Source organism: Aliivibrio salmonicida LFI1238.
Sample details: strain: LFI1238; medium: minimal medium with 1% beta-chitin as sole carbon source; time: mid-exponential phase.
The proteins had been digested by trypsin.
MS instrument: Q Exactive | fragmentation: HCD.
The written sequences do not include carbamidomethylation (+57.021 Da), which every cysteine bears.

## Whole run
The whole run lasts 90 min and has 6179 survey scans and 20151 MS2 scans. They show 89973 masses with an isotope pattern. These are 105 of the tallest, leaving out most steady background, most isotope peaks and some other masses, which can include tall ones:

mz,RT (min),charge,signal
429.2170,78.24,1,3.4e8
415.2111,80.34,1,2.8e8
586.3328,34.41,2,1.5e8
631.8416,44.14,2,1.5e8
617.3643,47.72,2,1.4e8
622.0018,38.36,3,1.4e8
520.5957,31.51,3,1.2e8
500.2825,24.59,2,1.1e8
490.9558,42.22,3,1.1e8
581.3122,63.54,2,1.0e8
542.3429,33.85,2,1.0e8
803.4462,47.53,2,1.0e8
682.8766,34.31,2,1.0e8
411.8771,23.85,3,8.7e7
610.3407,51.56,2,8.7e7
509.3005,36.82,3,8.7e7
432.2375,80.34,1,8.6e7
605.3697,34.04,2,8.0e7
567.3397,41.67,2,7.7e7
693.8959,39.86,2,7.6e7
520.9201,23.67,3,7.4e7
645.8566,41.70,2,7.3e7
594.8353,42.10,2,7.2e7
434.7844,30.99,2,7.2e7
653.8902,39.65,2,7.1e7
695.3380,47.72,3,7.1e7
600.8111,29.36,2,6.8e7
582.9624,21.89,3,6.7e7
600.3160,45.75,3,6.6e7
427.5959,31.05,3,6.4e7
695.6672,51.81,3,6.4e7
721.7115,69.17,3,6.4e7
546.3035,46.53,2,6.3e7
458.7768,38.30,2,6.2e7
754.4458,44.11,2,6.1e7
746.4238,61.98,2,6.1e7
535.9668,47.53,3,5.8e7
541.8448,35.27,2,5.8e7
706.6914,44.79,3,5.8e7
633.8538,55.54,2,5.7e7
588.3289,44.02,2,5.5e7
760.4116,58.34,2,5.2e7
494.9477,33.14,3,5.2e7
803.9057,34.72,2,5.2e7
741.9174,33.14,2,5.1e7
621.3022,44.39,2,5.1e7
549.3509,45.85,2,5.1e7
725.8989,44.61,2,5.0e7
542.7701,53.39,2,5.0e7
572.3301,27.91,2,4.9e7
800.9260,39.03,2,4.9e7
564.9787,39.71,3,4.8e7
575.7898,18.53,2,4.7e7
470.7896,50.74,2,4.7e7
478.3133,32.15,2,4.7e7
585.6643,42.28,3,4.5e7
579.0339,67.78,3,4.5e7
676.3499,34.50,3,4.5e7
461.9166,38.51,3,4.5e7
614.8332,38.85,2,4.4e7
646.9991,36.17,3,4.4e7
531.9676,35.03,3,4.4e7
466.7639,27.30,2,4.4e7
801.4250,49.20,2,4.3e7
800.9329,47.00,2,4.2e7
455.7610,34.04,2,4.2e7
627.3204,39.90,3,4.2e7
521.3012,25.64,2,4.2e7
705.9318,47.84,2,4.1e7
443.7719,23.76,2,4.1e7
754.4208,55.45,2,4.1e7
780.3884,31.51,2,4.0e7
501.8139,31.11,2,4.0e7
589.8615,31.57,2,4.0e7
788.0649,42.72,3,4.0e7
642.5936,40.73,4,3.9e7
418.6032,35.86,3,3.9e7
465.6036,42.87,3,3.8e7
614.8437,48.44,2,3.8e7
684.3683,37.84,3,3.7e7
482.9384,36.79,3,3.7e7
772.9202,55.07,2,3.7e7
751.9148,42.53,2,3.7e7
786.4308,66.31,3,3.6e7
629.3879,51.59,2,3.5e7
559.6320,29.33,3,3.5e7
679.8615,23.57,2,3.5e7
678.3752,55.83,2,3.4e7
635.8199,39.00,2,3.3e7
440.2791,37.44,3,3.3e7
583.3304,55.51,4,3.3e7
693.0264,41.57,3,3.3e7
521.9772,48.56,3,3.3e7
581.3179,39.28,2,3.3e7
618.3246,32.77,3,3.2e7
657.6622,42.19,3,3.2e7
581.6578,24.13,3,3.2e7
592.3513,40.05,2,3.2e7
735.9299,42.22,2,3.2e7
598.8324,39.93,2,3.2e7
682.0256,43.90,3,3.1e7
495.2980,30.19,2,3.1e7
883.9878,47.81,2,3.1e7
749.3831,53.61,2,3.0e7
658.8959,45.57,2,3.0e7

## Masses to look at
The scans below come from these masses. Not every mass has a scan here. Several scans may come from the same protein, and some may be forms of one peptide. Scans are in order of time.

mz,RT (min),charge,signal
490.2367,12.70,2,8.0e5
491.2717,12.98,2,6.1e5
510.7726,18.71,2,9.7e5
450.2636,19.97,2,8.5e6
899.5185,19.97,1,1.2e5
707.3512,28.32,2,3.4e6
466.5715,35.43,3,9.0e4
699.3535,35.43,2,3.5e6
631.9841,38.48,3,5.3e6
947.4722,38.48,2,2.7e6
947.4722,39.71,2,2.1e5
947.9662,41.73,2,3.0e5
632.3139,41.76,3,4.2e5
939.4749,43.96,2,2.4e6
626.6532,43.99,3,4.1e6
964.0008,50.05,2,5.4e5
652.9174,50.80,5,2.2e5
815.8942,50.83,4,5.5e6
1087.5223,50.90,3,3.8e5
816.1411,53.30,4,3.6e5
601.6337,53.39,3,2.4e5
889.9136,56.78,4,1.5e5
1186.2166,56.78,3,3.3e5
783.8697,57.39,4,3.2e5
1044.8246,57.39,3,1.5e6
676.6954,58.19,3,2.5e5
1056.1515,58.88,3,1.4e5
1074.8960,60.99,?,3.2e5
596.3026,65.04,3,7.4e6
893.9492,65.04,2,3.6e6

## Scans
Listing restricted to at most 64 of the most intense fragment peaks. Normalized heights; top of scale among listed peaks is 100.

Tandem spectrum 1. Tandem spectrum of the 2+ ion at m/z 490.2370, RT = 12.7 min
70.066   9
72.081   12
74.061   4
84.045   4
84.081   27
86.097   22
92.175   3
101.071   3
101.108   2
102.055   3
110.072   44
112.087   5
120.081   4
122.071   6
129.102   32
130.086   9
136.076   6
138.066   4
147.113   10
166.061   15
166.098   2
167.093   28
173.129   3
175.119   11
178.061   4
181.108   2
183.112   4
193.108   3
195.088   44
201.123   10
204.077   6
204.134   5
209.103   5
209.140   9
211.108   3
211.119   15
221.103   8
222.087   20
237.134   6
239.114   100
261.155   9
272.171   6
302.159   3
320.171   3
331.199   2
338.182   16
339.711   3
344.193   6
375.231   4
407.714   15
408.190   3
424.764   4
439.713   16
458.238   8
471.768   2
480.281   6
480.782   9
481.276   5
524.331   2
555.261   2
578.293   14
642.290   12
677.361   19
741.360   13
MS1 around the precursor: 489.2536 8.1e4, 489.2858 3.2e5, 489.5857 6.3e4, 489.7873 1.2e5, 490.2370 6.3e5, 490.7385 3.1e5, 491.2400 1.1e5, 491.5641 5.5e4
Sequences that fit:
* THVSFM[+15.9949]GGK, 99%
Source protein: Thiol:disulfide interchange protein (dsbA, B6ENZ4)
Annotation: {"72.081": "immonium V", "74.061": "a1", "84.081": "immonium K-NH3", "101.108": "immonium K", "110.072": "immonium H", "120.081": "immonium F", "129.102": "y1-H2O", "130.086": "y1-NH3", "147.113": "y1", "204.134": "y2", "209.140": "internal-HV-CO", "211.119": "a2", "221.103": "b2-H2O", "237.134": "internal-HV", "239.114": "b2", "261.155": "y3", "320.171": "b3-H2O", "338.182": "b3", "344.193": "y4-CH4SO", "407.714": "y8-CH4SO(2+)", "408.190": "y4", "439.713": "y8(2+)", "458.238": "precursor-CH4SO(2+)", "555.261": "y5", "578.293": "y6-CH4SO", "642.290": "y6", "677.361": "y7-CH4SO", "741.360": "y7"}

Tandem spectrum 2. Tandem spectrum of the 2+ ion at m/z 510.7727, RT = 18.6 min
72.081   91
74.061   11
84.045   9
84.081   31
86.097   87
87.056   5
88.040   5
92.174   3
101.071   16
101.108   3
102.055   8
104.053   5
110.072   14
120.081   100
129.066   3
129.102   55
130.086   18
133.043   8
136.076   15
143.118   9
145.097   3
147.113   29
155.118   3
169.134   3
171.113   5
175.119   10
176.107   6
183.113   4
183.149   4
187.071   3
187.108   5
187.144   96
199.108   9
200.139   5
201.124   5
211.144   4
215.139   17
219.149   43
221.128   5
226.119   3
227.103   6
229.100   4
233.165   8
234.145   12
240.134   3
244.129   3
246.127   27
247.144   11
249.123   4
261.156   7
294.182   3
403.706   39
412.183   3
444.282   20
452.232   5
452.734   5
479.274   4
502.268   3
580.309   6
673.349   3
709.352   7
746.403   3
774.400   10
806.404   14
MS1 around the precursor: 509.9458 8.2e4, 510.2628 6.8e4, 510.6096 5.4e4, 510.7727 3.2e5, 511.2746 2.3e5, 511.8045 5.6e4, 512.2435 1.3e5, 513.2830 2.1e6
Sequences that fit:
* TLPENATFK, 99%
Source protein: Thiol:disulfide interchange protein (dsbA, B6ENZ4)
Annotation: {"74.061": "a1", "84.045": "immonium E-H2O", "84.081": "immonium K-NH3", "86.097": "immonium L/I", "87.056": "immonium N", "101.108": "immonium K", "102.055": "immonium E", "120.081": "immonium F", "129.102": "y1-H2O", "130.086": "y1-NH3", "147.113": "y1", "183.149": "internal-LP-CO", "187.144": "a2", "199.108": "internal-PE-CO", "211.144": "internal-LP", "215.139": "b2", "221.128": "internal-TF-CO", "227.103": "internal-PE", "249.123": "internal-TF", "294.182": "y2", "403.706": "y7(2+)", "412.183": "internal-PENA", "580.309": "y5", "709.352": "y6", "806.404": "y7"}

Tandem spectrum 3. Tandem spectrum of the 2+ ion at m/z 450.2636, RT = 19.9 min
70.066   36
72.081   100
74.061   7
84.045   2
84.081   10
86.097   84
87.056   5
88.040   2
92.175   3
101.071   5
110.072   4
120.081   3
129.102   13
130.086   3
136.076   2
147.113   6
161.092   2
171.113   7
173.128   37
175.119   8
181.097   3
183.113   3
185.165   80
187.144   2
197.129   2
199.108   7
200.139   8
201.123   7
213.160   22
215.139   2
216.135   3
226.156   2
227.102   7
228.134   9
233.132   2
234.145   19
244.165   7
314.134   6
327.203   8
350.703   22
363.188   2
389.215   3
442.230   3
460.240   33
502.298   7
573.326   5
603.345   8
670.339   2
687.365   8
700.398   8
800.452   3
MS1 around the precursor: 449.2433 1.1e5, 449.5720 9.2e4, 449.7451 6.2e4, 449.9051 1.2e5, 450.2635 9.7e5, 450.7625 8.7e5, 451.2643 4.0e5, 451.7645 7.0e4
Sequences that fit:
* VLNLPESK, 99%
Source protein: Thiol:disulfide interchange protein (dsbA, B6ENZ4)
Annotation: {"70.066": "immonium P", "72.081": "immonium V", "84.045": "immonium E-H2O", "84.081": "immonium K-NH3", "86.097": "immonium L/I", "87.056": "immonium N", "129.102": "y1-H2O", "130.086": "y1-NH3", "147.113": "y1", "185.165": "a2", "199.108": "internal-PE-CO", "200.139": "internal-LN-CO", "213.160": "b2", "216.135": "y2-H2O", "227.102": "internal-PE", "228.134": "internal-LN", "234.145": "y2", "314.134": "internal-PES", "327.203": "b3", "363.188": "y3", "442.230": "y4-H2O", "460.240": "y4", "573.326": "y5", "670.339": "y6-NH3", "687.365": "y6", "800.452": "y7"}
Looks chimeric with: TVPTLVDR (2+), giving y1 175.119, b2 201.123, y3 389.215, y4 502.298, y5 603.345, y6 700.398

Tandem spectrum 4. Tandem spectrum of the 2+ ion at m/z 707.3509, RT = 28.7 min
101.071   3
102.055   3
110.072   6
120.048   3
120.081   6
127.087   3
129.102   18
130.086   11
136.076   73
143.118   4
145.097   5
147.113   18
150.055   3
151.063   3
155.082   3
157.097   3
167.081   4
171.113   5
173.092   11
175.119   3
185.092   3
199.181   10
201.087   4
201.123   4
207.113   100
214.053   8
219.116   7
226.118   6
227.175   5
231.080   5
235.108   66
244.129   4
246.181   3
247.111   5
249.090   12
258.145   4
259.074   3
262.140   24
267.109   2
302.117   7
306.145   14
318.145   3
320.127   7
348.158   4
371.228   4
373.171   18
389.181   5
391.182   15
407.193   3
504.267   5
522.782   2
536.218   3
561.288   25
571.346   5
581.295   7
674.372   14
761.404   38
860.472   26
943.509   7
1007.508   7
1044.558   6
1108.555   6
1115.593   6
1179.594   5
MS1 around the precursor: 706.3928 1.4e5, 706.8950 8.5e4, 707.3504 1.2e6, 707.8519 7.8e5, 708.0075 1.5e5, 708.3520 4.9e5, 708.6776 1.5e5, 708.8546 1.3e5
Sequences that fit:
* AYATM[+15.9949]VSLGIEDK, 99%
Source protein: Thiol:disulfide interchange protein (dsbA, B6ENZ4)
Annotation: {"102.055": "immonium E", "129.102": "y1-H2O", "130.086": "y1-NH3", "136.076": "immonium Y", "143.118": "internal-LG-CO", "145.097": "internal-AT-CO", "147.113": "y1", "155.082": "internal-AT-H2O", "171.113": "internal-LG", "173.092": "internal-AT", "201.123": "internal-SL", "207.113": "a2", "219.116": "internal-M[+15.9949]V-CO", "231.080": "internal-TM[+15.9949]-H2O", "235.108": "b2", "244.129": "y2-H2O", "247.111": "internal-M[+15.9949]V", "249.090": "internal-TM[+15.9949]", "258.145": "internal-SLG", "262.140": "y2", "302.117": "internal-ATM[+15.9949]-H2O", "306.145": "b3", "320.127": "internal-ATM[+15.9949]", "348.158": "internal-TM[+15.9949]V", "371.228": "internal-SLGI", "373.171": "y3-H2O", "389.181": "b4-H2O", "391.182": "y3", "407.193": "b4", "504.267": "y4", "536.218": "b5-H2O", "561.288": "y5", "581.295": "y11-H2O(2+)", "674.372": "y6", "761.404": "y7", "860.472": "y8", "943.509": "y9-CH4SO", "1007.508": "y9", "1044.558": "y10-CH4SO", "1108.555": "y10", "1115.593": "y11-CH4SO", "1179.594": "y11"}

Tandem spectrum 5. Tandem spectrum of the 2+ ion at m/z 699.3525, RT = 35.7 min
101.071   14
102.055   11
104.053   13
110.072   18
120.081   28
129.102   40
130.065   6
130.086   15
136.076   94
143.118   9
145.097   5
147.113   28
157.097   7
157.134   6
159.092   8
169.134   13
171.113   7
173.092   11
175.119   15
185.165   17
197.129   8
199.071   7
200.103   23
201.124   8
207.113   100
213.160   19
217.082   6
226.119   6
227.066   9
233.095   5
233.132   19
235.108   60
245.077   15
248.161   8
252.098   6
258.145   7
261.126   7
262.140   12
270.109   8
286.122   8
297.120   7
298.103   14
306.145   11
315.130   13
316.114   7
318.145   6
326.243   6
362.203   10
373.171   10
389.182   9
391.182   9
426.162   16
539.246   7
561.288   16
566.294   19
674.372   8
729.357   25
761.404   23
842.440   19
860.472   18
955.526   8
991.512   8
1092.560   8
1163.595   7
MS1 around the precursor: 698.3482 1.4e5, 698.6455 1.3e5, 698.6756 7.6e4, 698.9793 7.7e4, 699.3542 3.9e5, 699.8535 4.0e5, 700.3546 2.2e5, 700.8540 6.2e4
Relative to scan 4, this peptide measures about 16.00 Da lighter. Recurring here: scan 4's b3, y1, y2, y3, y5, y6, y7 and y8. Shifted by that mass: scan 4's y9 to 991.512, y10 to 1092.560, y11 to 1163.595.
Sequences that fit:
* AYATMVSLGIEDK, 99%
Source protein: Thiol:disulfide interchange protein (dsbA, B6ENZ4)
Annotation: {"102.055": "immonium E", "104.053": "immonium M", "129.102": "y1-H2O", "130.086": "y1-NH3", "136.076": "immonium Y", "143.118": "internal-LG-CO", "145.097": "internal-AT-CO", "147.113": "y1", "171.113": "internal-LG", "173.092": "internal-AT", "201.124": "internal-SL", "207.113": "a2", "217.082": "internal-ED-CO", "227.066": "internal-ED-H2O", "233.095": "internal-TM", "235.108": "b2", "245.077": "internal-ED", "258.145": "internal-SLG", "262.140": "y2", "306.145": "b3", "373.171": "y3-H2O", "389.182": "b4-H2O", "391.182": "y3", "561.288": "y5", "674.372": "y6", "761.404": "y7", "860.472": "y8", "991.512": "y9", "1092.560": "y10", "1163.595": "y11"}

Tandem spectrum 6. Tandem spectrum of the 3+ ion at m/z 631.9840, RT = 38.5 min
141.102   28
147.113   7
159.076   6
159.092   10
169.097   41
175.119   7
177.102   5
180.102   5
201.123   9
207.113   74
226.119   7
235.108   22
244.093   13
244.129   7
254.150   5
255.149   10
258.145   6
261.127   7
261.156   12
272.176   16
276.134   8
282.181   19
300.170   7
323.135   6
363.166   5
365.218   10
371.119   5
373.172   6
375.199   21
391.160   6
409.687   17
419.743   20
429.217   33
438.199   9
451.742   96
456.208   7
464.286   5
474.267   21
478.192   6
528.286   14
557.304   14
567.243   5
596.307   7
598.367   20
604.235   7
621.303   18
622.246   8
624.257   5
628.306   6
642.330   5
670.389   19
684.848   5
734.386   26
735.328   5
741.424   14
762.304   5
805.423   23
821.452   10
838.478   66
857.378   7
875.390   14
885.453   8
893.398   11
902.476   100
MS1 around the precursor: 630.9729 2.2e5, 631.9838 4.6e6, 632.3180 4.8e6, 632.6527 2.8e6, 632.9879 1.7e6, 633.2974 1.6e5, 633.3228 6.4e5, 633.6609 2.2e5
Sequences that fit:
* SFQDSGLTGVPALM[+15.9949]VNNK, 99%
Source protein: Thiol:disulfide interchange protein (dsbA, B6ENZ4)
Annotation: {"141.102": "internal-PA-CO", "147.113": "y1", "159.076": "internal-TG", "169.097": "internal-PA", "207.113": "a2", "235.108": "b2", "244.093": "internal-QD", "244.129": "y2-NH3", "254.150": "internal-GVP", "258.145": "internal-SGL", "261.127": "internal-LM[+15.9949]", "261.156": "y2", "276.134": "internal-FQ", "282.181": "internal-PAL", "363.166": "b3", "373.172": "internal-DSGL", "375.199": "y3", "391.160": "internal-FQD", "419.743": "y8-CH4SO(2+)", "429.217": "internal-PALM[+15.9949]", "451.742": "y8(2+)", "474.267": "y4", "478.192": "b4", "528.286": "internal-PALM[+15.9949]V", "557.304": "y5-CH4SO", "604.235": "b6-H2O", "621.303": "y5", "622.246": "b6", "642.330": "internal-PALM[+15.9949]VN", "670.389": "y6-CH4SO", "734.386": "y6", "735.328": "b7", "741.424": "y7-CH4SO", "805.423": "y7", "838.478": "y8-CH4SO", "875.390": "b9-H2O", "885.453": "y8-NH3", "893.398": "b9", "902.476": "y8"}

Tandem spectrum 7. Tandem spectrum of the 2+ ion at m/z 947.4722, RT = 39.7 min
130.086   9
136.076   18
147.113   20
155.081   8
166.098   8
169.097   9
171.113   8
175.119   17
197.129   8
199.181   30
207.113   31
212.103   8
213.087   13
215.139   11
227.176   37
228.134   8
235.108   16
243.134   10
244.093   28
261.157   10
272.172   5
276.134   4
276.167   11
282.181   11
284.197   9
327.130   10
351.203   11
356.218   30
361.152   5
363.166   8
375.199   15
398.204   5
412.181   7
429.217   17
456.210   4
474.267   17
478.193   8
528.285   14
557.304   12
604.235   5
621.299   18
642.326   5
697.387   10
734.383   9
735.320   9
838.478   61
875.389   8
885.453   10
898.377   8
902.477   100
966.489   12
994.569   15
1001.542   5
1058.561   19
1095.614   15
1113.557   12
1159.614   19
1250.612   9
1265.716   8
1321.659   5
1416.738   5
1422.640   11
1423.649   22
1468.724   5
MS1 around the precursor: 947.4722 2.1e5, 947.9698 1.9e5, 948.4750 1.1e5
Same neutral mass as scan 6, in a different charge state. The peaks in common include scan 6's b4, y1, y2, y3, y4, y5, y6 and y8.
Sequences that fit:
* SFQDSGLTGVPALM[+15.9949]VNNK, 99%
Source protein: Thiol:disulfide interchange protein (dsbA, B6ENZ4)
Annotation: {"130.086": "y1-NH3", "147.113": "y1", "207.113": "a2", "235.108": "b2", "261.157": "y2", "282.181": "internal-PAL", "361.152": "internal-M[+15.9949]VN", "363.166": "b3", "375.199": "y3", "429.217": "internal-PALM[+15.9949]", "474.267": "y4", "478.193": "b4", "528.285": "internal-PALM[+15.9949]V", "557.304": "y5-CH4SO", "604.235": "b6-H2O", "621.299": "y5", "642.326": "internal-PALM[+15.9949]VN", "734.383": "y6", "838.478": "y8-CH4SO", "875.389": "b9-H2O", "885.453": "y8-NH3", "902.477": "y8", "994.569": "y10-CH4SO", "1001.542": "y9", "1058.561": "y10", "1095.614": "y11-CH4SO", "1159.614": "y11", "1265.716": "y13-CH4SO", "1416.738": "y14"}

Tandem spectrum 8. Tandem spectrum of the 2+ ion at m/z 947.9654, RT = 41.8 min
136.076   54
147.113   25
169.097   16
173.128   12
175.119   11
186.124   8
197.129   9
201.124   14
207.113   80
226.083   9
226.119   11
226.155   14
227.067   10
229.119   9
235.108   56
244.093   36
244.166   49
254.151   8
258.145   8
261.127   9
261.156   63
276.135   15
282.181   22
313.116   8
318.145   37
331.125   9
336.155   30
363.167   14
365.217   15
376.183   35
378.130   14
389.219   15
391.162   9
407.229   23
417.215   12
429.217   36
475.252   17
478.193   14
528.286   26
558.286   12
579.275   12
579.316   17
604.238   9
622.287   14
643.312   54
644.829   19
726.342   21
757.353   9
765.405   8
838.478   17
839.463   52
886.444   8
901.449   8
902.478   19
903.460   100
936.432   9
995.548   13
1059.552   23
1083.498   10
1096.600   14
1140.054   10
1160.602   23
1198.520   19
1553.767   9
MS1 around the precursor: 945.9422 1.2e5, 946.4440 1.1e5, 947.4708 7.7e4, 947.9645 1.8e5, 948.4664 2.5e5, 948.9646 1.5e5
Against scan 6, the neutral mass is about 0.99 Da heavier. Shared peaks include scan 6's b2, b3, b4, y1 and y2. Shifted by that mass: scan 6's y3 to 376.183, y4 to 475.252, y5 to 622.287, y8 to 903.460.
Sequences that fit:
* SFQDSGLTGVPALM[+15.9949]VN[+0.9840]NK, 95%
Source protein: Thiol:disulfide interchange protein (dsbA, B6ENZ4)
Annotation: {"147.113": "y1", "207.113": "a2", "235.108": "b2", "254.151": "internal-GVP", "258.145": "internal-SGL", "261.156": "y2", "282.181": "internal-PAL", "313.116": "internal-QDS-H2O", "331.125": "internal-QDS", "363.167": "b3", "376.183": "y3", "391.162": "internal-FQD", "429.217": "internal-PALM[+15.9949]", "475.252": "y4", "478.193": "b4", "528.286": "internal-PALM[+15.9949]V", "558.286": "y5-CH4SO", "604.238": "b6-H2O", "622.287": "y5", "643.312": "internal-PALM[+15.9949]VN[+0.9840]", "839.463": "y8-CH4SO", "903.460": "y8", "995.548": "y10-CH4SO", "1059.552": "y10", "1096.600": "y11-CH4SO", "1160.602": "y11"}

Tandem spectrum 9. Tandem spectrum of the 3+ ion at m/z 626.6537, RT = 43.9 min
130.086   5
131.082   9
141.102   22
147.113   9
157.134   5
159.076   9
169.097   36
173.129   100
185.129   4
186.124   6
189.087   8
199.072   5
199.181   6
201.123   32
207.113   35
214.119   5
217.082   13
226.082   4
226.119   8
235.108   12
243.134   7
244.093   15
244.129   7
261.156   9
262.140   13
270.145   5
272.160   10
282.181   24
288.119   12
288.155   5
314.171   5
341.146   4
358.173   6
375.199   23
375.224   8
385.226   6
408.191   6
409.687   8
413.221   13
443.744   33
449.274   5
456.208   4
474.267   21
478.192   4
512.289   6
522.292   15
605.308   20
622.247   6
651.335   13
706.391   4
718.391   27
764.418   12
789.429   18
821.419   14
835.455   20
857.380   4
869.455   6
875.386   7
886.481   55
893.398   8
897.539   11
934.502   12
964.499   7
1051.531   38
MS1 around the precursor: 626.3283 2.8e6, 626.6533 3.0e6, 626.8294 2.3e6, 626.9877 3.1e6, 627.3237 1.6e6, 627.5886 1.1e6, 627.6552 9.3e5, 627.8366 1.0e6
Compared with scan 7, the neutral mass is about 15.99 Da lighter. Recurring here: scan 7's b2, b4, y1, y2, y3 and y4. Moved by the same mass: scan 7's y5 to 605.308, y6 to 718.391, y8 to 886.481.
Sequences that fit:
* SFQDSGLTGVPALMVNNK, 99%
Source protein: Thiol:disulfide interchange protein (dsbA, B6ENZ4)
Annotation: {"130.086": "y1-NH3", "131.082": "y2(2+)", "147.113": "y1", "207.113": "a2", "235.108": "b2", "244.129": "y2-NH3", "261.156": "y2", "272.160": "internal-GLT", "282.181": "internal-PAL", "358.173": "y3-NH3", "375.199": "y3", "413.221": "internal-PALM", "443.744": "y8(2+)", "474.267": "y4", "478.192": "b4", "512.289": "internal-PALMV", "605.308": "y5", "622.247": "b6", "718.391": "y6", "789.429": "y7", "869.455": "y8-NH3", "875.386": "b9-H2O", "886.481": "y8", "893.398": "b9"}

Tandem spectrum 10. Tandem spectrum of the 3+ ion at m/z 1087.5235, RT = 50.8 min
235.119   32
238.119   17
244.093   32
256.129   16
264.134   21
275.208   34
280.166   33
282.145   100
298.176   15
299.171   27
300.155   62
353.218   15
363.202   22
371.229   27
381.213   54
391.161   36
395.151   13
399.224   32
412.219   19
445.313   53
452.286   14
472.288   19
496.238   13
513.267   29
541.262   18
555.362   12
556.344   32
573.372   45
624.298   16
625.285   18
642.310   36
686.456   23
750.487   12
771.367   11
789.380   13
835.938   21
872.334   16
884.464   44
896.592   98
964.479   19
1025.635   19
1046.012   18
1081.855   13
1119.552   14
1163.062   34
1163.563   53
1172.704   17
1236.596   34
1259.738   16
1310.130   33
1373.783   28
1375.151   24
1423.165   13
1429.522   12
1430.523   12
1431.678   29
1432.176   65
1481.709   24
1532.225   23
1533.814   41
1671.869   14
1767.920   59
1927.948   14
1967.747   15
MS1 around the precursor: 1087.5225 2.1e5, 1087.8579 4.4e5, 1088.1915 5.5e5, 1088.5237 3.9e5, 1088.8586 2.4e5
Sequences that fit:
* TPTVNEFFSFYCPHCNSFEPLIQGLKK, 99%
Source protein: Thiol:disulfide interchange protein (dsbA, B6ENZ4)
Annotation: {"235.119": "internal-PH", "244.093": "internal-NE", "275.208": "y2", "280.166": "internal-PTV-H2O", "282.145": "b3-H2O", "298.176": "internal-PTV", "299.171": "internal-IQG", "300.155": "b3", "371.229": "a4", "381.213": "b4-H2O", "391.161": "internal-NEF", "395.151": "internal-CPH", "399.224": "b4", "412.219": "internal-PTVN", "445.313": "y4", "452.286": "internal-PLIQ", "496.238": "b5-NH3", "513.267": "b5", "541.262": "internal-PTVNE", "556.344": "y5-NH3", "573.372": "y5", "624.298": "b6-H2O", "625.285": "b6-NH3", "642.310": "b6", "686.456": "y6", "771.367": "b7-H2O", "789.380": "b7", "835.938": "y14(2+)", "884.464": "y15(2+)", "896.592": "y8", "964.479": "y16(2+)", "1025.635": "y9", "1046.012": "y17(2+)", "1081.855": "precursor-NH3(3+)", "1119.552": "y18(2+)", "1163.062": "y19(2+)", "1163.563": "y19(2+) 13C", "1172.704": "y10", "1236.596": "y20(2+)", "1259.738": "y11", "1310.130": "y21(2+)", "1373.783": "y12", "1423.165": "y23-NH3(2+)", "1431.678": "y23(2+)", "1432.176": "y23(2+) 13C", "1533.814": "y13", "1767.920": "y15", "1927.948": "y16"}

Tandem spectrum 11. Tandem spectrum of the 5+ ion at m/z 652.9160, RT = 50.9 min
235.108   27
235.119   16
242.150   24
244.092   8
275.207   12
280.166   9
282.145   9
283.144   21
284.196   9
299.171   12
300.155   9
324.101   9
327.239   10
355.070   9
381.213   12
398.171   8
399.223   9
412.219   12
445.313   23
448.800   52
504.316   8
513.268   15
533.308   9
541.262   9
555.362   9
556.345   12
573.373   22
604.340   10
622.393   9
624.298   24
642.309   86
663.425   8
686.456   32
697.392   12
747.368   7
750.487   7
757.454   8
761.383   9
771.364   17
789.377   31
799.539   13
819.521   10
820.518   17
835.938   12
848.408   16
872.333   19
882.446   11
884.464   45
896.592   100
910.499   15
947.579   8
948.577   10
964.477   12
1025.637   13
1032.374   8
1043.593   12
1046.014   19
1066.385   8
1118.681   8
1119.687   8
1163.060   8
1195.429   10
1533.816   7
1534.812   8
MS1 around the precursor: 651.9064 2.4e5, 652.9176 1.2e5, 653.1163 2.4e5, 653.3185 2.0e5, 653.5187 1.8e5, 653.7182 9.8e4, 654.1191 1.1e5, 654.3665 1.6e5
The same neutral mass as scan 10, at another charge and at about the same time. Shared peaks include that scan's y8, y9, y13, y14(2+), y15(2+), y16(2+), y17(2+) and y19(2+).
Sequences that fit:
* TPTVNEFFSFYCPHCNSFEPLIQGLKK, 99%
Source protein: Thiol:disulfide interchange protein (dsbA, B6ENZ4)
Annotation: {"235.108": "internal-FS", "235.119": "internal-PH", "242.150": "internal-IQ", "244.092": "internal-NE", "275.207": "y2", "282.145": "b3-H2O", "299.171": "internal-IQG", "300.155": "b3", "324.101": "internal-YC", "381.213": "b4-H2O", "398.171": "internal-SFY", "399.223": "b4", "412.219": "internal-PTVN", "445.313": "y4", "448.800": "y8(2+)", "504.316": "y9-H2O(2+)", "513.268": "b5", "541.262": "internal-PTVNE", "556.345": "y5-NH3", "573.373": "y5", "622.393": "internal-PLIQGL", "624.298": "b6-H2O", "642.309": "b6", "686.456": "y6", "761.383": "a7", "771.364": "b7-H2O", "789.377": "b7", "799.539": "y7", "835.938": "y14(2+)", "884.464": "y15(2+)", "896.592": "y8", "964.477": "y16(2+)", "1025.637": "y9", "1046.014": "y17(2+)", "1163.060": "y19(2+)", "1533.816": "y13", "1534.812": "y13 13C"}

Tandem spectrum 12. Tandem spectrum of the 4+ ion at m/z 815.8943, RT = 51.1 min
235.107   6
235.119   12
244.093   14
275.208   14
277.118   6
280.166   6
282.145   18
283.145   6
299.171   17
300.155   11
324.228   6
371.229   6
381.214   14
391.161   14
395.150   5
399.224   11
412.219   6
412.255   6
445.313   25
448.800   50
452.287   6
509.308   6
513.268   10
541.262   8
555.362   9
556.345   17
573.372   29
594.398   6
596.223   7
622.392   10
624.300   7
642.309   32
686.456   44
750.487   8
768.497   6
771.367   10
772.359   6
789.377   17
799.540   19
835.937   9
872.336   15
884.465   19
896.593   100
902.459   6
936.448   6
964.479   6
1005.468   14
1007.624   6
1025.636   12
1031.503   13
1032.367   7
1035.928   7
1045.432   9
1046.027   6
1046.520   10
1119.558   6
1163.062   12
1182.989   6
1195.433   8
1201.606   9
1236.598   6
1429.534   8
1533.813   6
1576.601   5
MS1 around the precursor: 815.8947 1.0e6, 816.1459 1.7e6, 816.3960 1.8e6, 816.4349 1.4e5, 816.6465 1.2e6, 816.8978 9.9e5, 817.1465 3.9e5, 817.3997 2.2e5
The same neutral mass as scan 10, at another charge and at about the same time. Shared peaks include that scan's y8, y9, y13, y14(2+), y15(2+), y16(2+), y19(2+) and y20(2+).
Sequences that fit:
* TPTVNEFFSFYCPHCNSFEPLIQGLKK, 99%
Source protein: Thiol:disulfide interchange protein (dsbA, B6ENZ4)
Annotation: {"235.107": "internal-FS", "235.119": "internal-PH", "244.093": "internal-NE", "275.208": "y2", "277.118": "internal-EF", "282.145": "b3-H2O", "299.171": "internal-IQG", "300.155": "b3", "324.228": "internal-PLI", "371.229": "a4", "381.214": "b4-H2O", "391.161": "internal-NEF", "395.150": "internal-CPH", "399.224": "b4", "412.219": "internal-PTVN", "412.255": "internal-LIQG", "445.313": "y4", "448.800": "y8(2+)", "452.287": "internal-PLIQ", "509.308": "internal-PLIQG", "513.268": "b5", "541.262": "internal-PTVNE", "556.345": "y5-NH3", "573.372": "y5", "596.223": "internal-PHCNS", "622.392": "internal-PLIQGL", "624.300": "b6-H2O", "642.309": "b6", "686.456": "y6", "771.367": "b7-H2O", "789.377": "b7", "799.540": "y7", "835.937": "y14(2+)", "884.465": "y15(2+)", "896.593": "y8", "936.448": "b8", "964.479": "y16(2+)", "1005.468": "b9-H2O", "1007.624": "y9-H2O", "1025.636": "y9", "1035.928": "b17-H2O(2+)", "1163.062": "y19(2+)", "1182.989": "b19(2+)", "1236.598": "y20(2+)", "1533.813": "y13"}

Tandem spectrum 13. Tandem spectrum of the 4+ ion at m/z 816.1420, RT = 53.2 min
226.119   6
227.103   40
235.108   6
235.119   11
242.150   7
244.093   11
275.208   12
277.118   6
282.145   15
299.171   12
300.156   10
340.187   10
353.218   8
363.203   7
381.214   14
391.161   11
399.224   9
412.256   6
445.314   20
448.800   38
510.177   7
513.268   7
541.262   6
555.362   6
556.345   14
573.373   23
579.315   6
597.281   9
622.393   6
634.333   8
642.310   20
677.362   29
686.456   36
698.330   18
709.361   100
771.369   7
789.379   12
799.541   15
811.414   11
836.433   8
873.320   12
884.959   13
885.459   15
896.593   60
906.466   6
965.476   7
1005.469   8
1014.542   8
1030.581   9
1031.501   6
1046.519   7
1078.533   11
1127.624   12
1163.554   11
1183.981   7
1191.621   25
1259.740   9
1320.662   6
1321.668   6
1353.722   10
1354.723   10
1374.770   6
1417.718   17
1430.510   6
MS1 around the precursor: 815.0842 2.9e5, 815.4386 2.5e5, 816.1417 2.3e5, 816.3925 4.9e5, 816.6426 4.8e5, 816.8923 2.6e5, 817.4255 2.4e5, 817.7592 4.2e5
Relative to scan 10, this peptide measures about 0.99 Da heavier. Recurring here: that scan's b6, b7, y2, y4, y5, y6, y8 and y11. Shifted by that mass, divided by the ion's charge: that scan's y12 to 1374.770, y14(2+) to 836.433, y15(2+) to 884.959, y19(2+) to 1163.554.
Sequences that fit:
* TPTVNEFFSFYCPHCN[+0.9840]SFEPLIQGLKK, 98%
Source protein: Thiol:disulfide interchange protein (dsbA, B6ENZ4)
Annotation: {"227.103": "internal-EP", "235.108": "internal-FS", "235.119": "internal-PH", "242.150": "internal-IQ", "244.093": "internal-NE", "275.208": "y2", "277.118": "internal-EF", "282.145": "b3-H2O", "299.171": "internal-IQG", "300.156": "b3", "340.187": "internal-EPL", "381.214": "b4-H2O", "391.161": "internal-NEF", "399.224": "b4", "412.256": "internal-LIQG", "445.314": "y4", "448.800": "y8(2+)", "510.177": "internal-PHCN[+0.9840]", "513.268": "b5", "541.262": "internal-PTVNE", "556.345": "y5-NH3", "573.373": "y5", "622.393": "internal-PLIQGL", "642.310": "b6", "686.456": "y6", "771.369": "b7-H2O", "789.379": "b7", "799.541": "y7", "836.433": "y14(2+)", "884.959": "y15(2+)", "885.459": "y15(2+) 13C", "896.593": "y8", "1005.469": "b9-H2O", "1163.554": "y19(2+)", "1259.740": "y11", "1374.770": "y12"}

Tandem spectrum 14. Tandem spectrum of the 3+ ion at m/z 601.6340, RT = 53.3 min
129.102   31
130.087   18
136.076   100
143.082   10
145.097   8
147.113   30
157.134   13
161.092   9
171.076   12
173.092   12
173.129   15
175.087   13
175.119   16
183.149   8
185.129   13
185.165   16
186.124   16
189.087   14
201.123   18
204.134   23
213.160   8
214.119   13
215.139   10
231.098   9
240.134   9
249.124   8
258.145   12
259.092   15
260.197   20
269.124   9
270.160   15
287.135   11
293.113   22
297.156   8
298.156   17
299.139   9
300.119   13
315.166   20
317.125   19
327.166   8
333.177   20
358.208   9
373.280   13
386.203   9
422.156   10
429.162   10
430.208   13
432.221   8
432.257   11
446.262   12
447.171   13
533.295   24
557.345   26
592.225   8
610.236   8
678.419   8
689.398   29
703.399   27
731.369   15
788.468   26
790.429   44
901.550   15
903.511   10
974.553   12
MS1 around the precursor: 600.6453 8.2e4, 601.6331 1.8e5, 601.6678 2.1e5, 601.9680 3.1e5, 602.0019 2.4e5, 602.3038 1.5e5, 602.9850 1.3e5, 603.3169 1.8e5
Sequences that fit:
* STEEYYELVNW[+15.9949]LLK, 75%
Source protein: Thiol:disulfide interchange protein (dsbA, B6ENZ4), if the peptide is right
Annotation: {"129.102": "y1-H2O", "130.087": "y1-NH3", "136.076": "immonium Y", "147.113": "y1", "161.092": "a2", "171.076": "b2-H2O", "189.087": "b2", "260.197": "y2", "300.119": "b3-H2O", "373.280": "y3", "422.156": "internal-EEY", "429.162": "b4-H2O", "430.208": "internal-NW[+15.9949]L", "447.171": "b4", "557.345": "y4-H2O", "592.225": "b5-H2O", "610.236": "b5", "689.398": "y5", "788.468": "y6", "901.550": "y7"}

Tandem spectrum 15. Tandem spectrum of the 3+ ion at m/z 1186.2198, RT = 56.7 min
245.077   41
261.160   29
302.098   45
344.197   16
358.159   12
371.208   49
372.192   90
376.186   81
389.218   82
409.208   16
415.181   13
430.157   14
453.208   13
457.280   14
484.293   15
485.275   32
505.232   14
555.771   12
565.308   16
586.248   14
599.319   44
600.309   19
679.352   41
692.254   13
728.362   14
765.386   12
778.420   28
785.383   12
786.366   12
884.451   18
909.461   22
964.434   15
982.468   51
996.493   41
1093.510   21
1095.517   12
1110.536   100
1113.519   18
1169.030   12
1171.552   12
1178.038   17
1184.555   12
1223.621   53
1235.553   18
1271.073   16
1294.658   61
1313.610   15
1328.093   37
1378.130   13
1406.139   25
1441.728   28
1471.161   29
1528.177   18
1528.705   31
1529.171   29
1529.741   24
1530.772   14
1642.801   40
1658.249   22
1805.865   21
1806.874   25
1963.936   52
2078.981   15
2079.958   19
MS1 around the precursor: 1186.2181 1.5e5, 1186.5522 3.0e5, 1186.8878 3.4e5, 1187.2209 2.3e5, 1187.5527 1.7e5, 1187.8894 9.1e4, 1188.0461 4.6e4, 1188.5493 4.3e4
Sequences that fit:
* QIFLDEGVNADEFDGTYNSFAINSMVNRFDK, 99%
Source protein: Thiol:disulfide interchange protein (dsbA, B6ENZ4)
Annotation: {"245.077": "internal-DE", "261.160": "internal-IF", "302.098": "internal-DEG", "358.159": "internal-LDE", "371.208": "b3-H2O", "372.192": "b3-NH3", "376.186": "internal-FLD", "389.218": "b3", "409.208": "y3", "415.181": "internal-LDEG", "430.157": "internal-NADE", "484.293": "b4-H2O", "485.275": "b4-NH3", "505.232": "internal-FLDE", "555.771": "y9(2+)", "565.308": "y4", "599.319": "b5-H2O", "600.309": "b5-NH3", "679.352": "y5", "728.362": "b6-H2O", "778.420": "y6", "785.383": "b7-H2O", "786.366": "b7-NH3", "884.451": "b8-H2O", "909.461": "y7", "982.468": "y17(2+)", "996.493": "y8", "1093.510": "y9-NH3", "1110.536": "y9", "1113.519": "y19(2+)", "1169.030": "y20-H2O(2+)", "1178.038": "y20(2+)", "1184.555": "b11-H2O", "1223.621": "y10", "1235.553": "y21(2+)", "1271.073": "y22(2+)", "1294.658": "y11", "1313.610": "b12-H2O", "1328.093": "y23(2+)", "1406.139": "y25(2+)", "1441.728": "y12", "1528.177": "y27(2+)", "1642.801": "y14", "1658.249": "y29(2+)", "1805.865": "y15", "1806.874": "y15 13C", "1963.936": "y17"}

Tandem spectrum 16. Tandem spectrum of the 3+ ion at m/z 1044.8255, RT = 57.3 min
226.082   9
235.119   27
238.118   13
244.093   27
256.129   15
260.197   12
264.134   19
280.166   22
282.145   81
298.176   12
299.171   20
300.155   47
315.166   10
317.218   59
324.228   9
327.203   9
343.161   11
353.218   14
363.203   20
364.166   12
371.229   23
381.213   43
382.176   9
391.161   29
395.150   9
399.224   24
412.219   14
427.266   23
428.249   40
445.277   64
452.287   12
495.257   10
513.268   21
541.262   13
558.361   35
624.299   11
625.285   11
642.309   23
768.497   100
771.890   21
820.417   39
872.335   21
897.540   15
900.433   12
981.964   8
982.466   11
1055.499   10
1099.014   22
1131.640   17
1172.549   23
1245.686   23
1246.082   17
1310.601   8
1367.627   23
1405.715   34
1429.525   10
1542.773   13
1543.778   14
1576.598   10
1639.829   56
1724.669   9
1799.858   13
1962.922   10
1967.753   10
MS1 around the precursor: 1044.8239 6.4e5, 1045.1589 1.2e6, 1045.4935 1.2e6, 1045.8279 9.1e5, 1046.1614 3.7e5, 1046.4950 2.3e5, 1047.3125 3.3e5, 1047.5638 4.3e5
Relative to scan 11, this peptide measures about 128.09 Da lighter. Recurring here: scan 11's b3, b4, b5 and b6. Moved by the same mass: that scan's y4 to 317.218 (y3 here), y5 to 445.277 (y4 here), y6 to 558.361 (y5 here), y8 to 768.497 (y7 here), y9 to 897.540 (y8 here).
Sequences that fit:
* TPTVNEFFSFYCPHCNSFEPLIQGLK, 99%
Source protein: Thiol:disulfide interchange protein (dsbA, B6ENZ4)
Annotation: {"226.082": "internal-NE-H2O", "235.119": "internal-PH", "244.093": "internal-NE", "260.197": "y2", "280.166": "internal-PTV-H2O", "282.145": "b3-H2O", "298.176": "internal-PTV", "299.171": "internal-IQG", "300.155": "b3", "315.166": "internal-TVN", "317.218": "y3", "324.228": "internal-PLI", "343.161": "internal-VNE", "364.166": "internal-FFS-H2O", "371.229": "a4", "381.213": "b4-H2O", "382.176": "internal-FFS", "391.161": "internal-NEF", "395.150": "internal-CPH", "399.224": "b4", "412.219": "internal-PTVN", "427.266": "y4-H2O", "428.249": "y4-NH3", "445.277": "y4", "452.287": "internal-PLIQ", "495.257": "b5-H2O", "513.268": "b5", "541.262": "internal-PTVNE", "558.361": "y5", "624.299": "b6-H2O", "625.285": "b6-NH3", "642.309": "b6", "768.497": "y7", "771.890": "y13(2+)", "820.417": "y14(2+)", "897.540": "y8", "900.433": "y15(2+)", "981.964": "y16(2+)", "982.466": "y16(2+) 13C", "1055.499": "y17(2+)", "1099.014": "y18(2+)", "1131.640": "y10", "1172.549": "y19(2+)", "1245.686": "y11", "1246.082": "y20(2+)", "1310.601": "y21(2+)", "1367.627": "y22(2+)", "1405.715": "y12", "1542.773": "y13", "1543.778": "y13 13C", "1639.829": "y14", "1799.858": "y15", "1962.922": "y16"}

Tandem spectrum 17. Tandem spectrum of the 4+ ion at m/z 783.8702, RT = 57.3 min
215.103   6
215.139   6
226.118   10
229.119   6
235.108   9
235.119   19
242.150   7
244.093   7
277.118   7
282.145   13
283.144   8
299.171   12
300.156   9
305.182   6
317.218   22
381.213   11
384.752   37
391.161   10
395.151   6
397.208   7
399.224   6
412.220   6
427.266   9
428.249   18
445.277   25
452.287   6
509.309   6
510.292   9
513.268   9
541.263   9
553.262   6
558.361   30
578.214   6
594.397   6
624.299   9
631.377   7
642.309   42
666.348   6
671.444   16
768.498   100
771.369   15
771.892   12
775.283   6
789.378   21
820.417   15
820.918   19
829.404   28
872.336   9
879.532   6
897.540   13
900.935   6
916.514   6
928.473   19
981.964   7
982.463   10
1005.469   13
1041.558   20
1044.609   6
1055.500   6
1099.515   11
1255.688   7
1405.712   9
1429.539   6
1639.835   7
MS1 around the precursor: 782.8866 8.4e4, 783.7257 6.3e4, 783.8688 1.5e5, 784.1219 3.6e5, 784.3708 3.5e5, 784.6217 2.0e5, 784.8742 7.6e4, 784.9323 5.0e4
The same neutral mass as scan 16, at another charge and at about the same time. Shared peaks include that scan's y7, y8, y12, y13(2+), y14, y14(2+), y16(2+) and y17(2+).
Sequences that fit:
* TPTVNEFFSFYCPHCNSFEPLIQGLK, 99%
Source protein: Thiol:disulfide interchange protein (dsbA, B6ENZ4)
Annotation: {"235.108": "internal-FS", "235.119": "internal-PH", "242.150": "internal-IQ", "244.093": "internal-NE", "277.118": "internal-EF", "282.145": "b3-H2O", "299.171": "internal-IQG", "300.156": "b3", "317.218": "y3", "381.213": "b4-H2O", "384.752": "y7(2+)", "391.161": "internal-NEF", "395.151": "internal-CPH", "399.224": "b4", "412.220": "internal-PTVN", "427.266": "y4-H2O", "428.249": "y4-NH3", "445.277": "y4", "452.287": "internal-PLIQ", "509.309": "internal-PLIQG", "513.268": "b5", "541.263": "internal-PTVNE", "558.361": "y5", "624.299": "b6-H2O", "642.309": "b6", "671.444": "y6", "768.498": "y7", "771.369": "b7-H2O", "771.892": "y13(2+)", "789.378": "b7", "820.417": "y14(2+)", "820.918": "y14(2+) 13C", "879.532": "y8-H2O", "897.540": "y8", "981.964": "y16(2+)", "982.463": "y16(2+) 13C", "1005.469": "b9-H2O", "1044.609": "y9", "1055.500": "y17(2+)", "1405.712": "y12", "1639.835": "y14"}

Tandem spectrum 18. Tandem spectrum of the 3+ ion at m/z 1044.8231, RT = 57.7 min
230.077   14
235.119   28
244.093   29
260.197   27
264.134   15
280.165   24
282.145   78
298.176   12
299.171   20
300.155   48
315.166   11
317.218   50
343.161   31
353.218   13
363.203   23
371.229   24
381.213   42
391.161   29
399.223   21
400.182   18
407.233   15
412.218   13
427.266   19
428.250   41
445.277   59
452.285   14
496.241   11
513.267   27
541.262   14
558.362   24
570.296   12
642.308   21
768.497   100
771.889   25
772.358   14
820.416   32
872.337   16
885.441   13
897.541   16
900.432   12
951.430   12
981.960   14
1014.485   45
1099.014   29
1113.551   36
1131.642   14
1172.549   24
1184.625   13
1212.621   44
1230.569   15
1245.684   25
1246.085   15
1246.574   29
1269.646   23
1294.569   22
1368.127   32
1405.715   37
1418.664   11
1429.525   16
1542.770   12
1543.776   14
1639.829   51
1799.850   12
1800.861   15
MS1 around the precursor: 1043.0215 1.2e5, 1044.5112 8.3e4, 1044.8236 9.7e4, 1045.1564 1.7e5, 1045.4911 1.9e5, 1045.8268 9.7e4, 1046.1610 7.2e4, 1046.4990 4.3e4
Same neutral mass as scan 17, in a different charge state and at about the same time. Shared peaks include scan 17's y5, y7, y8, y12, y13(2+), y14, y14(2+) and y16(2+).
Sequences that fit:
* TPTVNEFFSFYCPHCNSFEPLIQGLK, 99%
Source protein: Thiol:disulfide interchange protein (dsbA, B6ENZ4)
Annotation: {"235.119": "internal-PH", "244.093": "internal-NE", "260.197": "y2", "280.165": "internal-PTV-H2O", "282.145": "b3-H2O", "298.176": "internal-PTV", "299.171": "internal-IQG", "300.155": "b3", "315.166": "internal-TVN", "317.218": "y3", "343.161": "internal-VNE", "371.229": "a4", "381.213": "b4-H2O", "391.161": "internal-NEF", "399.223": "b4", "412.218": "internal-PTVN", "427.266": "y4-H2O", "428.250": "y4-NH3", "445.277": "y4", "452.285": "internal-PLIQ", "496.241": "b5-NH3", "513.267": "b5", "541.262": "internal-PTVNE", "558.362": "y5", "642.308": "b6", "768.497": "y7", "771.889": "y13(2+)", "772.358": "b7-NH3", "820.416": "y14(2+)", "897.541": "y8", "900.432": "y15(2+)", "981.960": "y16(2+)", "1099.014": "y18(2+)", "1131.642": "y10", "1172.549": "y19(2+)", "1245.684": "y11", "1246.085": "y20(2+)", "1405.715": "y12", "1542.770": "y13", "1543.776": "y13 13C", "1639.829": "y14", "1799.850": "y15", "1800.861": "y15 13C"}

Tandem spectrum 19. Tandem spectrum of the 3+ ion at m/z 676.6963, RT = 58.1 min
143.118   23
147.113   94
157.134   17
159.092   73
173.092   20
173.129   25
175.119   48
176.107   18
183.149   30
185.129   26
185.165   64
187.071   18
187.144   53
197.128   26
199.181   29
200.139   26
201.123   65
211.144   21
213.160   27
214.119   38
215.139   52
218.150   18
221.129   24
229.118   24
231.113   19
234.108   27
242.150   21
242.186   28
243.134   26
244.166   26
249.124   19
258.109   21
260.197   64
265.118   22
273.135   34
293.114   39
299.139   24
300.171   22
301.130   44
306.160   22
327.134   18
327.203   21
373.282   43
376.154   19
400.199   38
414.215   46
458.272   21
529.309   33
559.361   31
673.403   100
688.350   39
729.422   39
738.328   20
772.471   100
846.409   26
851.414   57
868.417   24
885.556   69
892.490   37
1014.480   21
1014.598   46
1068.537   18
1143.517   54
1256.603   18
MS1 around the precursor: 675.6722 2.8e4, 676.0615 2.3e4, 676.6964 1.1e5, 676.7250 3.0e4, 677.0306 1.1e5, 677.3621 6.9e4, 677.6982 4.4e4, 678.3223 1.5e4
Sequences that fit:
* IKSTEEYYELVNWLLK, 99%
Source protein: Thiol:disulfide interchange protein (dsbA, B6ENZ4)
Annotation: {"147.113": "y1", "159.092": "immonium W", "187.144": "y3(2+)", "242.186": "b2", "260.197": "y2", "327.203": "internal-LVN", "373.282": "y3", "400.199": "internal-VNW", "414.215": "internal-NWL", "559.361": "y4", "673.403": "y5", "688.350": "b6", "772.471": "y6", "851.414": "b7", "885.556": "y7", "1014.480": "b8", "1014.598": "y8", "1143.517": "b9", "1256.603": "b10"}

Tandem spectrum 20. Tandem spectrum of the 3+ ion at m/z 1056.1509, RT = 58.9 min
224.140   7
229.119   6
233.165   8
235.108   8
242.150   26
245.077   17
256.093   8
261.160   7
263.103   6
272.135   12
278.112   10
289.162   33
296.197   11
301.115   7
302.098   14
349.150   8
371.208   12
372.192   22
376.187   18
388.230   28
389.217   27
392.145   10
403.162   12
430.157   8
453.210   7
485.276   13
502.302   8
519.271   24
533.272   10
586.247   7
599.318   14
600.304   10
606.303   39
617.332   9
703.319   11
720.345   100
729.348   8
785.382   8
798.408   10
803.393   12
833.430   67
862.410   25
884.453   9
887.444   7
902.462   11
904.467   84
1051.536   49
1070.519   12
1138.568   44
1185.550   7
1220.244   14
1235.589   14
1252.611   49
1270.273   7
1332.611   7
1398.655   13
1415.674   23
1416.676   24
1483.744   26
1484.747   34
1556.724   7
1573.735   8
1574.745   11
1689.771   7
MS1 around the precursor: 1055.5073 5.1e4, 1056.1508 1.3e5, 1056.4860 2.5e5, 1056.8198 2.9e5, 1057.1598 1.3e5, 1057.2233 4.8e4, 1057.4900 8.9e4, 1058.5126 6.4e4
Relative to scan 15, this peptide measures about 390.21 Da lighter. The peaks in common include that scan's b3. Shifted by that mass: that scan's y9 to 720.345 (y6 here), y10 to 833.430 (y7 here), y11 to 904.467 (y8 here), y12 to 1051.536 (y9 here), y14 to 1252.611 (y11 here).
Sequences that fit:
* QIFLDEGVNADEFDGTYNSFAINSMVNR, 99%
Source protein: Thiol:disulfide interchange protein (dsbA, B6ENZ4)
Annotation: {"224.140": "b2-H2O", "229.119": "internal-LD", "233.165": "internal-IF-CO", "235.108": "internal-SF", "242.150": "b2", "245.077": "internal-DE", "261.160": "internal-IF", "263.103": "internal-FD", "272.135": "y2-NH3", "278.112": "internal-YN", "289.162": "y2", "301.115": "internal-NAD", "302.098": "internal-DEG", "349.150": "internal-NSF", "371.208": "b3-H2O", "372.192": "b3-NH3", "376.187": "internal-FLD", "388.230": "y3", "389.217": "b3", "392.145": "internal-DEF", "430.157": "internal-NADE", "485.276": "b4-NH3", "502.302": "b4", "519.271": "y4", "599.318": "b5-H2O", "600.304": "b5-NH3", "606.303": "y5", "617.332": "b5", "703.319": "y6-NH3", "720.345": "y6", "729.348": "b6-NH3", "785.382": "b7-H2O", "803.393": "b7", "833.430": "y7", "884.453": "b8-H2O", "887.444": "y8-NH3", "902.462": "b8", "904.467": "y8", "1051.536": "y9", "1070.519": "b10-NH3", "1138.568": "y10", "1185.550": "b11-NH3", "1235.589": "y11-NH3", "1252.611": "y11", "1398.655": "y12-NH3", "1415.674": "y12", "1416.676": "y12 13C", "1556.724": "y14-NH3", "1573.735": "y14", "1574.745": "y14 13C"}

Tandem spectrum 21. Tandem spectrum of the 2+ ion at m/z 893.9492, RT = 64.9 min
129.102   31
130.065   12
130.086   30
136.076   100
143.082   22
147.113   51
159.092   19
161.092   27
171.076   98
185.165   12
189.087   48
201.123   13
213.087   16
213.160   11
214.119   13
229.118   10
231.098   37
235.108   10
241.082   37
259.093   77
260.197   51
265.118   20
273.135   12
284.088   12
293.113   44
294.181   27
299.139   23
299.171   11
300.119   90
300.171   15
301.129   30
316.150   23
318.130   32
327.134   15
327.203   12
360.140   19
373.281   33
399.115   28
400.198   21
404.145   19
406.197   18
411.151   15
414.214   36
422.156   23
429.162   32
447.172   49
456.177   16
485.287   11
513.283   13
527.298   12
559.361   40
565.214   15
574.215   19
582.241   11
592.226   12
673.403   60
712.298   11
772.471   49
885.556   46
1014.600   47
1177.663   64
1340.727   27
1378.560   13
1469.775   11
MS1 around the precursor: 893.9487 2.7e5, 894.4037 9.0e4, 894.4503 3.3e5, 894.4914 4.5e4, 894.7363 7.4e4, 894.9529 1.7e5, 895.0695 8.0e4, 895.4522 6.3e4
Compared with scan 19, this peptide measures about 241.18 Da lighter. Shared peaks include that scan's y1, y2, y3, y4, y5, y6, y7 and y8. Moved by the same mass: that scan's b6 to 447.172 (b4 here).
Sequences that fit:
* STEEYYELVNWLLK, 99%
Source protein: Thiol:disulfide interchange protein (dsbA, B6ENZ4)
Annotation: {"129.102": "y1-H2O", "130.086": "y1-NH3", "136.076": "immonium Y", "147.113": "y1", "159.092": "immonium W", "161.092": "a2", "171.076": "b2-H2O", "185.165": "internal-LV-CO", "189.087": "b2", "213.087": "internal-TE-H2O", "213.160": "internal-LV", "214.119": "internal-VN", "231.098": "internal-TE", "241.082": "internal-EE-H2O", "259.093": "internal-EE", "260.197": "y2", "265.118": "internal-EY-CO", "273.135": "internal-NW-CO", "293.113": "internal-EY", "299.139": "internal-YY-CO", "300.119": "b3-H2O", "300.171": "internal-WL", "301.129": "internal-NW", "318.130": "b3", "327.134": "internal-YY", "327.203": "internal-LVN", "360.140": "internal-TEE", "373.281": "y3", "400.198": "internal-VNW", "404.145": "internal-EEY-H2O", "406.197": "internal-YEL", "414.214": "internal-NWL", "422.156": "internal-EEY", "429.162": "b4-H2O", "447.172": "b4", "456.177": "internal-EYY", "513.283": "internal-LVNW", "527.298": "internal-NWLL", "559.361": "y4", "592.226": "b5-H2O", "673.403": "y5", "772.471": "y6", "885.556": "y7", "1014.600": "y8", "1177.663": "y9", "1340.727": "y10", "1469.775": "y11"}

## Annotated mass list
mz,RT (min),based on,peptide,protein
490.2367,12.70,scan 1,THVSFM[+15.9949]GGK,dsbA
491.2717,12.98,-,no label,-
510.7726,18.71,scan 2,TLPENATFK,dsbA
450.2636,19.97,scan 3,VLNLPESK,dsbA
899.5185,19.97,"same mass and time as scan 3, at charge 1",VLNLPESK,dsbA
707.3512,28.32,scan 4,AYATM[+15.9949]VSLGIEDK,dsbA
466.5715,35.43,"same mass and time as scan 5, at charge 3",AYATMVSLGIEDK,dsbA
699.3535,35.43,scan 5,AYATMVSLGIEDK,dsbA
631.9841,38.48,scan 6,SFQDSGLTGVPALM[+15.9949]VNNK,dsbA
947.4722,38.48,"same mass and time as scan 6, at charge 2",SFQDSGLTGVPALM[+15.9949]VNNK,dsbA
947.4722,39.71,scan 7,SFQDSGLTGVPALM[+15.9949]VNNK,dsbA
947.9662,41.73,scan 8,SFQDSGLTGVPALM[+15.9949]VN[+0.9840]NK,dsbA
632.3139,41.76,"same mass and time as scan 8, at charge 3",SFQDSGLTGVPALM[+15.9949]VN[+0.9840]NK,dsbA
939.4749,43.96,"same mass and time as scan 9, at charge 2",SFQDSGLTGVPALMVNNK,dsbA
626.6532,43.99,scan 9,SFQDSGLTGVPALMVNNK,dsbA
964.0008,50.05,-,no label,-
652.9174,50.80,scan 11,TPTVNEFFSFYCPHCNSFEPLIQGLKK,dsbA
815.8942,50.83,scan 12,TPTVNEFFSFYCPHCNSFEPLIQGLKK,dsbA
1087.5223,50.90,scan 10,TPTVNEFFSFYCPHCNSFEPLIQGLKK,dsbA
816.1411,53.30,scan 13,TPTVNEFFSFYCPHCN[+0.9840]SFEPLIQGLKK,dsbA
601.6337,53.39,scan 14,STEEYYELVNW[+15.9949]LLK (uncertain),"dsbA, if the peptide is right"
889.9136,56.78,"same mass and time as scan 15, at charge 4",QIFLDEGVNADEFDGTYNSFAINSMVNRFDK,dsbA
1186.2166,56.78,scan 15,QIFLDEGVNADEFDGTYNSFAINSMVNRFDK,dsbA
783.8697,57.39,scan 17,TPTVNEFFSFYCPHCNSFEPLIQGLK,dsbA
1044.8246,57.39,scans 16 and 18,TPTVNEFFSFYCPHCNSFEPLIQGLK,dsbA
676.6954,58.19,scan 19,IKSTEEYYELVNWLLK,dsbA
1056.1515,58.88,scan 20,QIFLDEGVNADEFDGTYNSFAINSMVNR,dsbA
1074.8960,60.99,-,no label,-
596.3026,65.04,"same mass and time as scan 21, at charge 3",STEEYYELVNWLLK,dsbA
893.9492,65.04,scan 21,STEEYYELVNWLLK,dsbA

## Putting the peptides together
- Scans 1, 2, 3, 4, 5, 6, 7, 8, 9, 10, 11, 12, 13, 15, 16, 17, 18, 19, 20 and 21: 11 peptides of Thiol:disulfide interchange protein (dsbA, B6ENZ4). These scans cover residues 38-81, 83-91, 99-111, 135-183 and 191-206 of its 207 residues. Scan 14 may belong here too.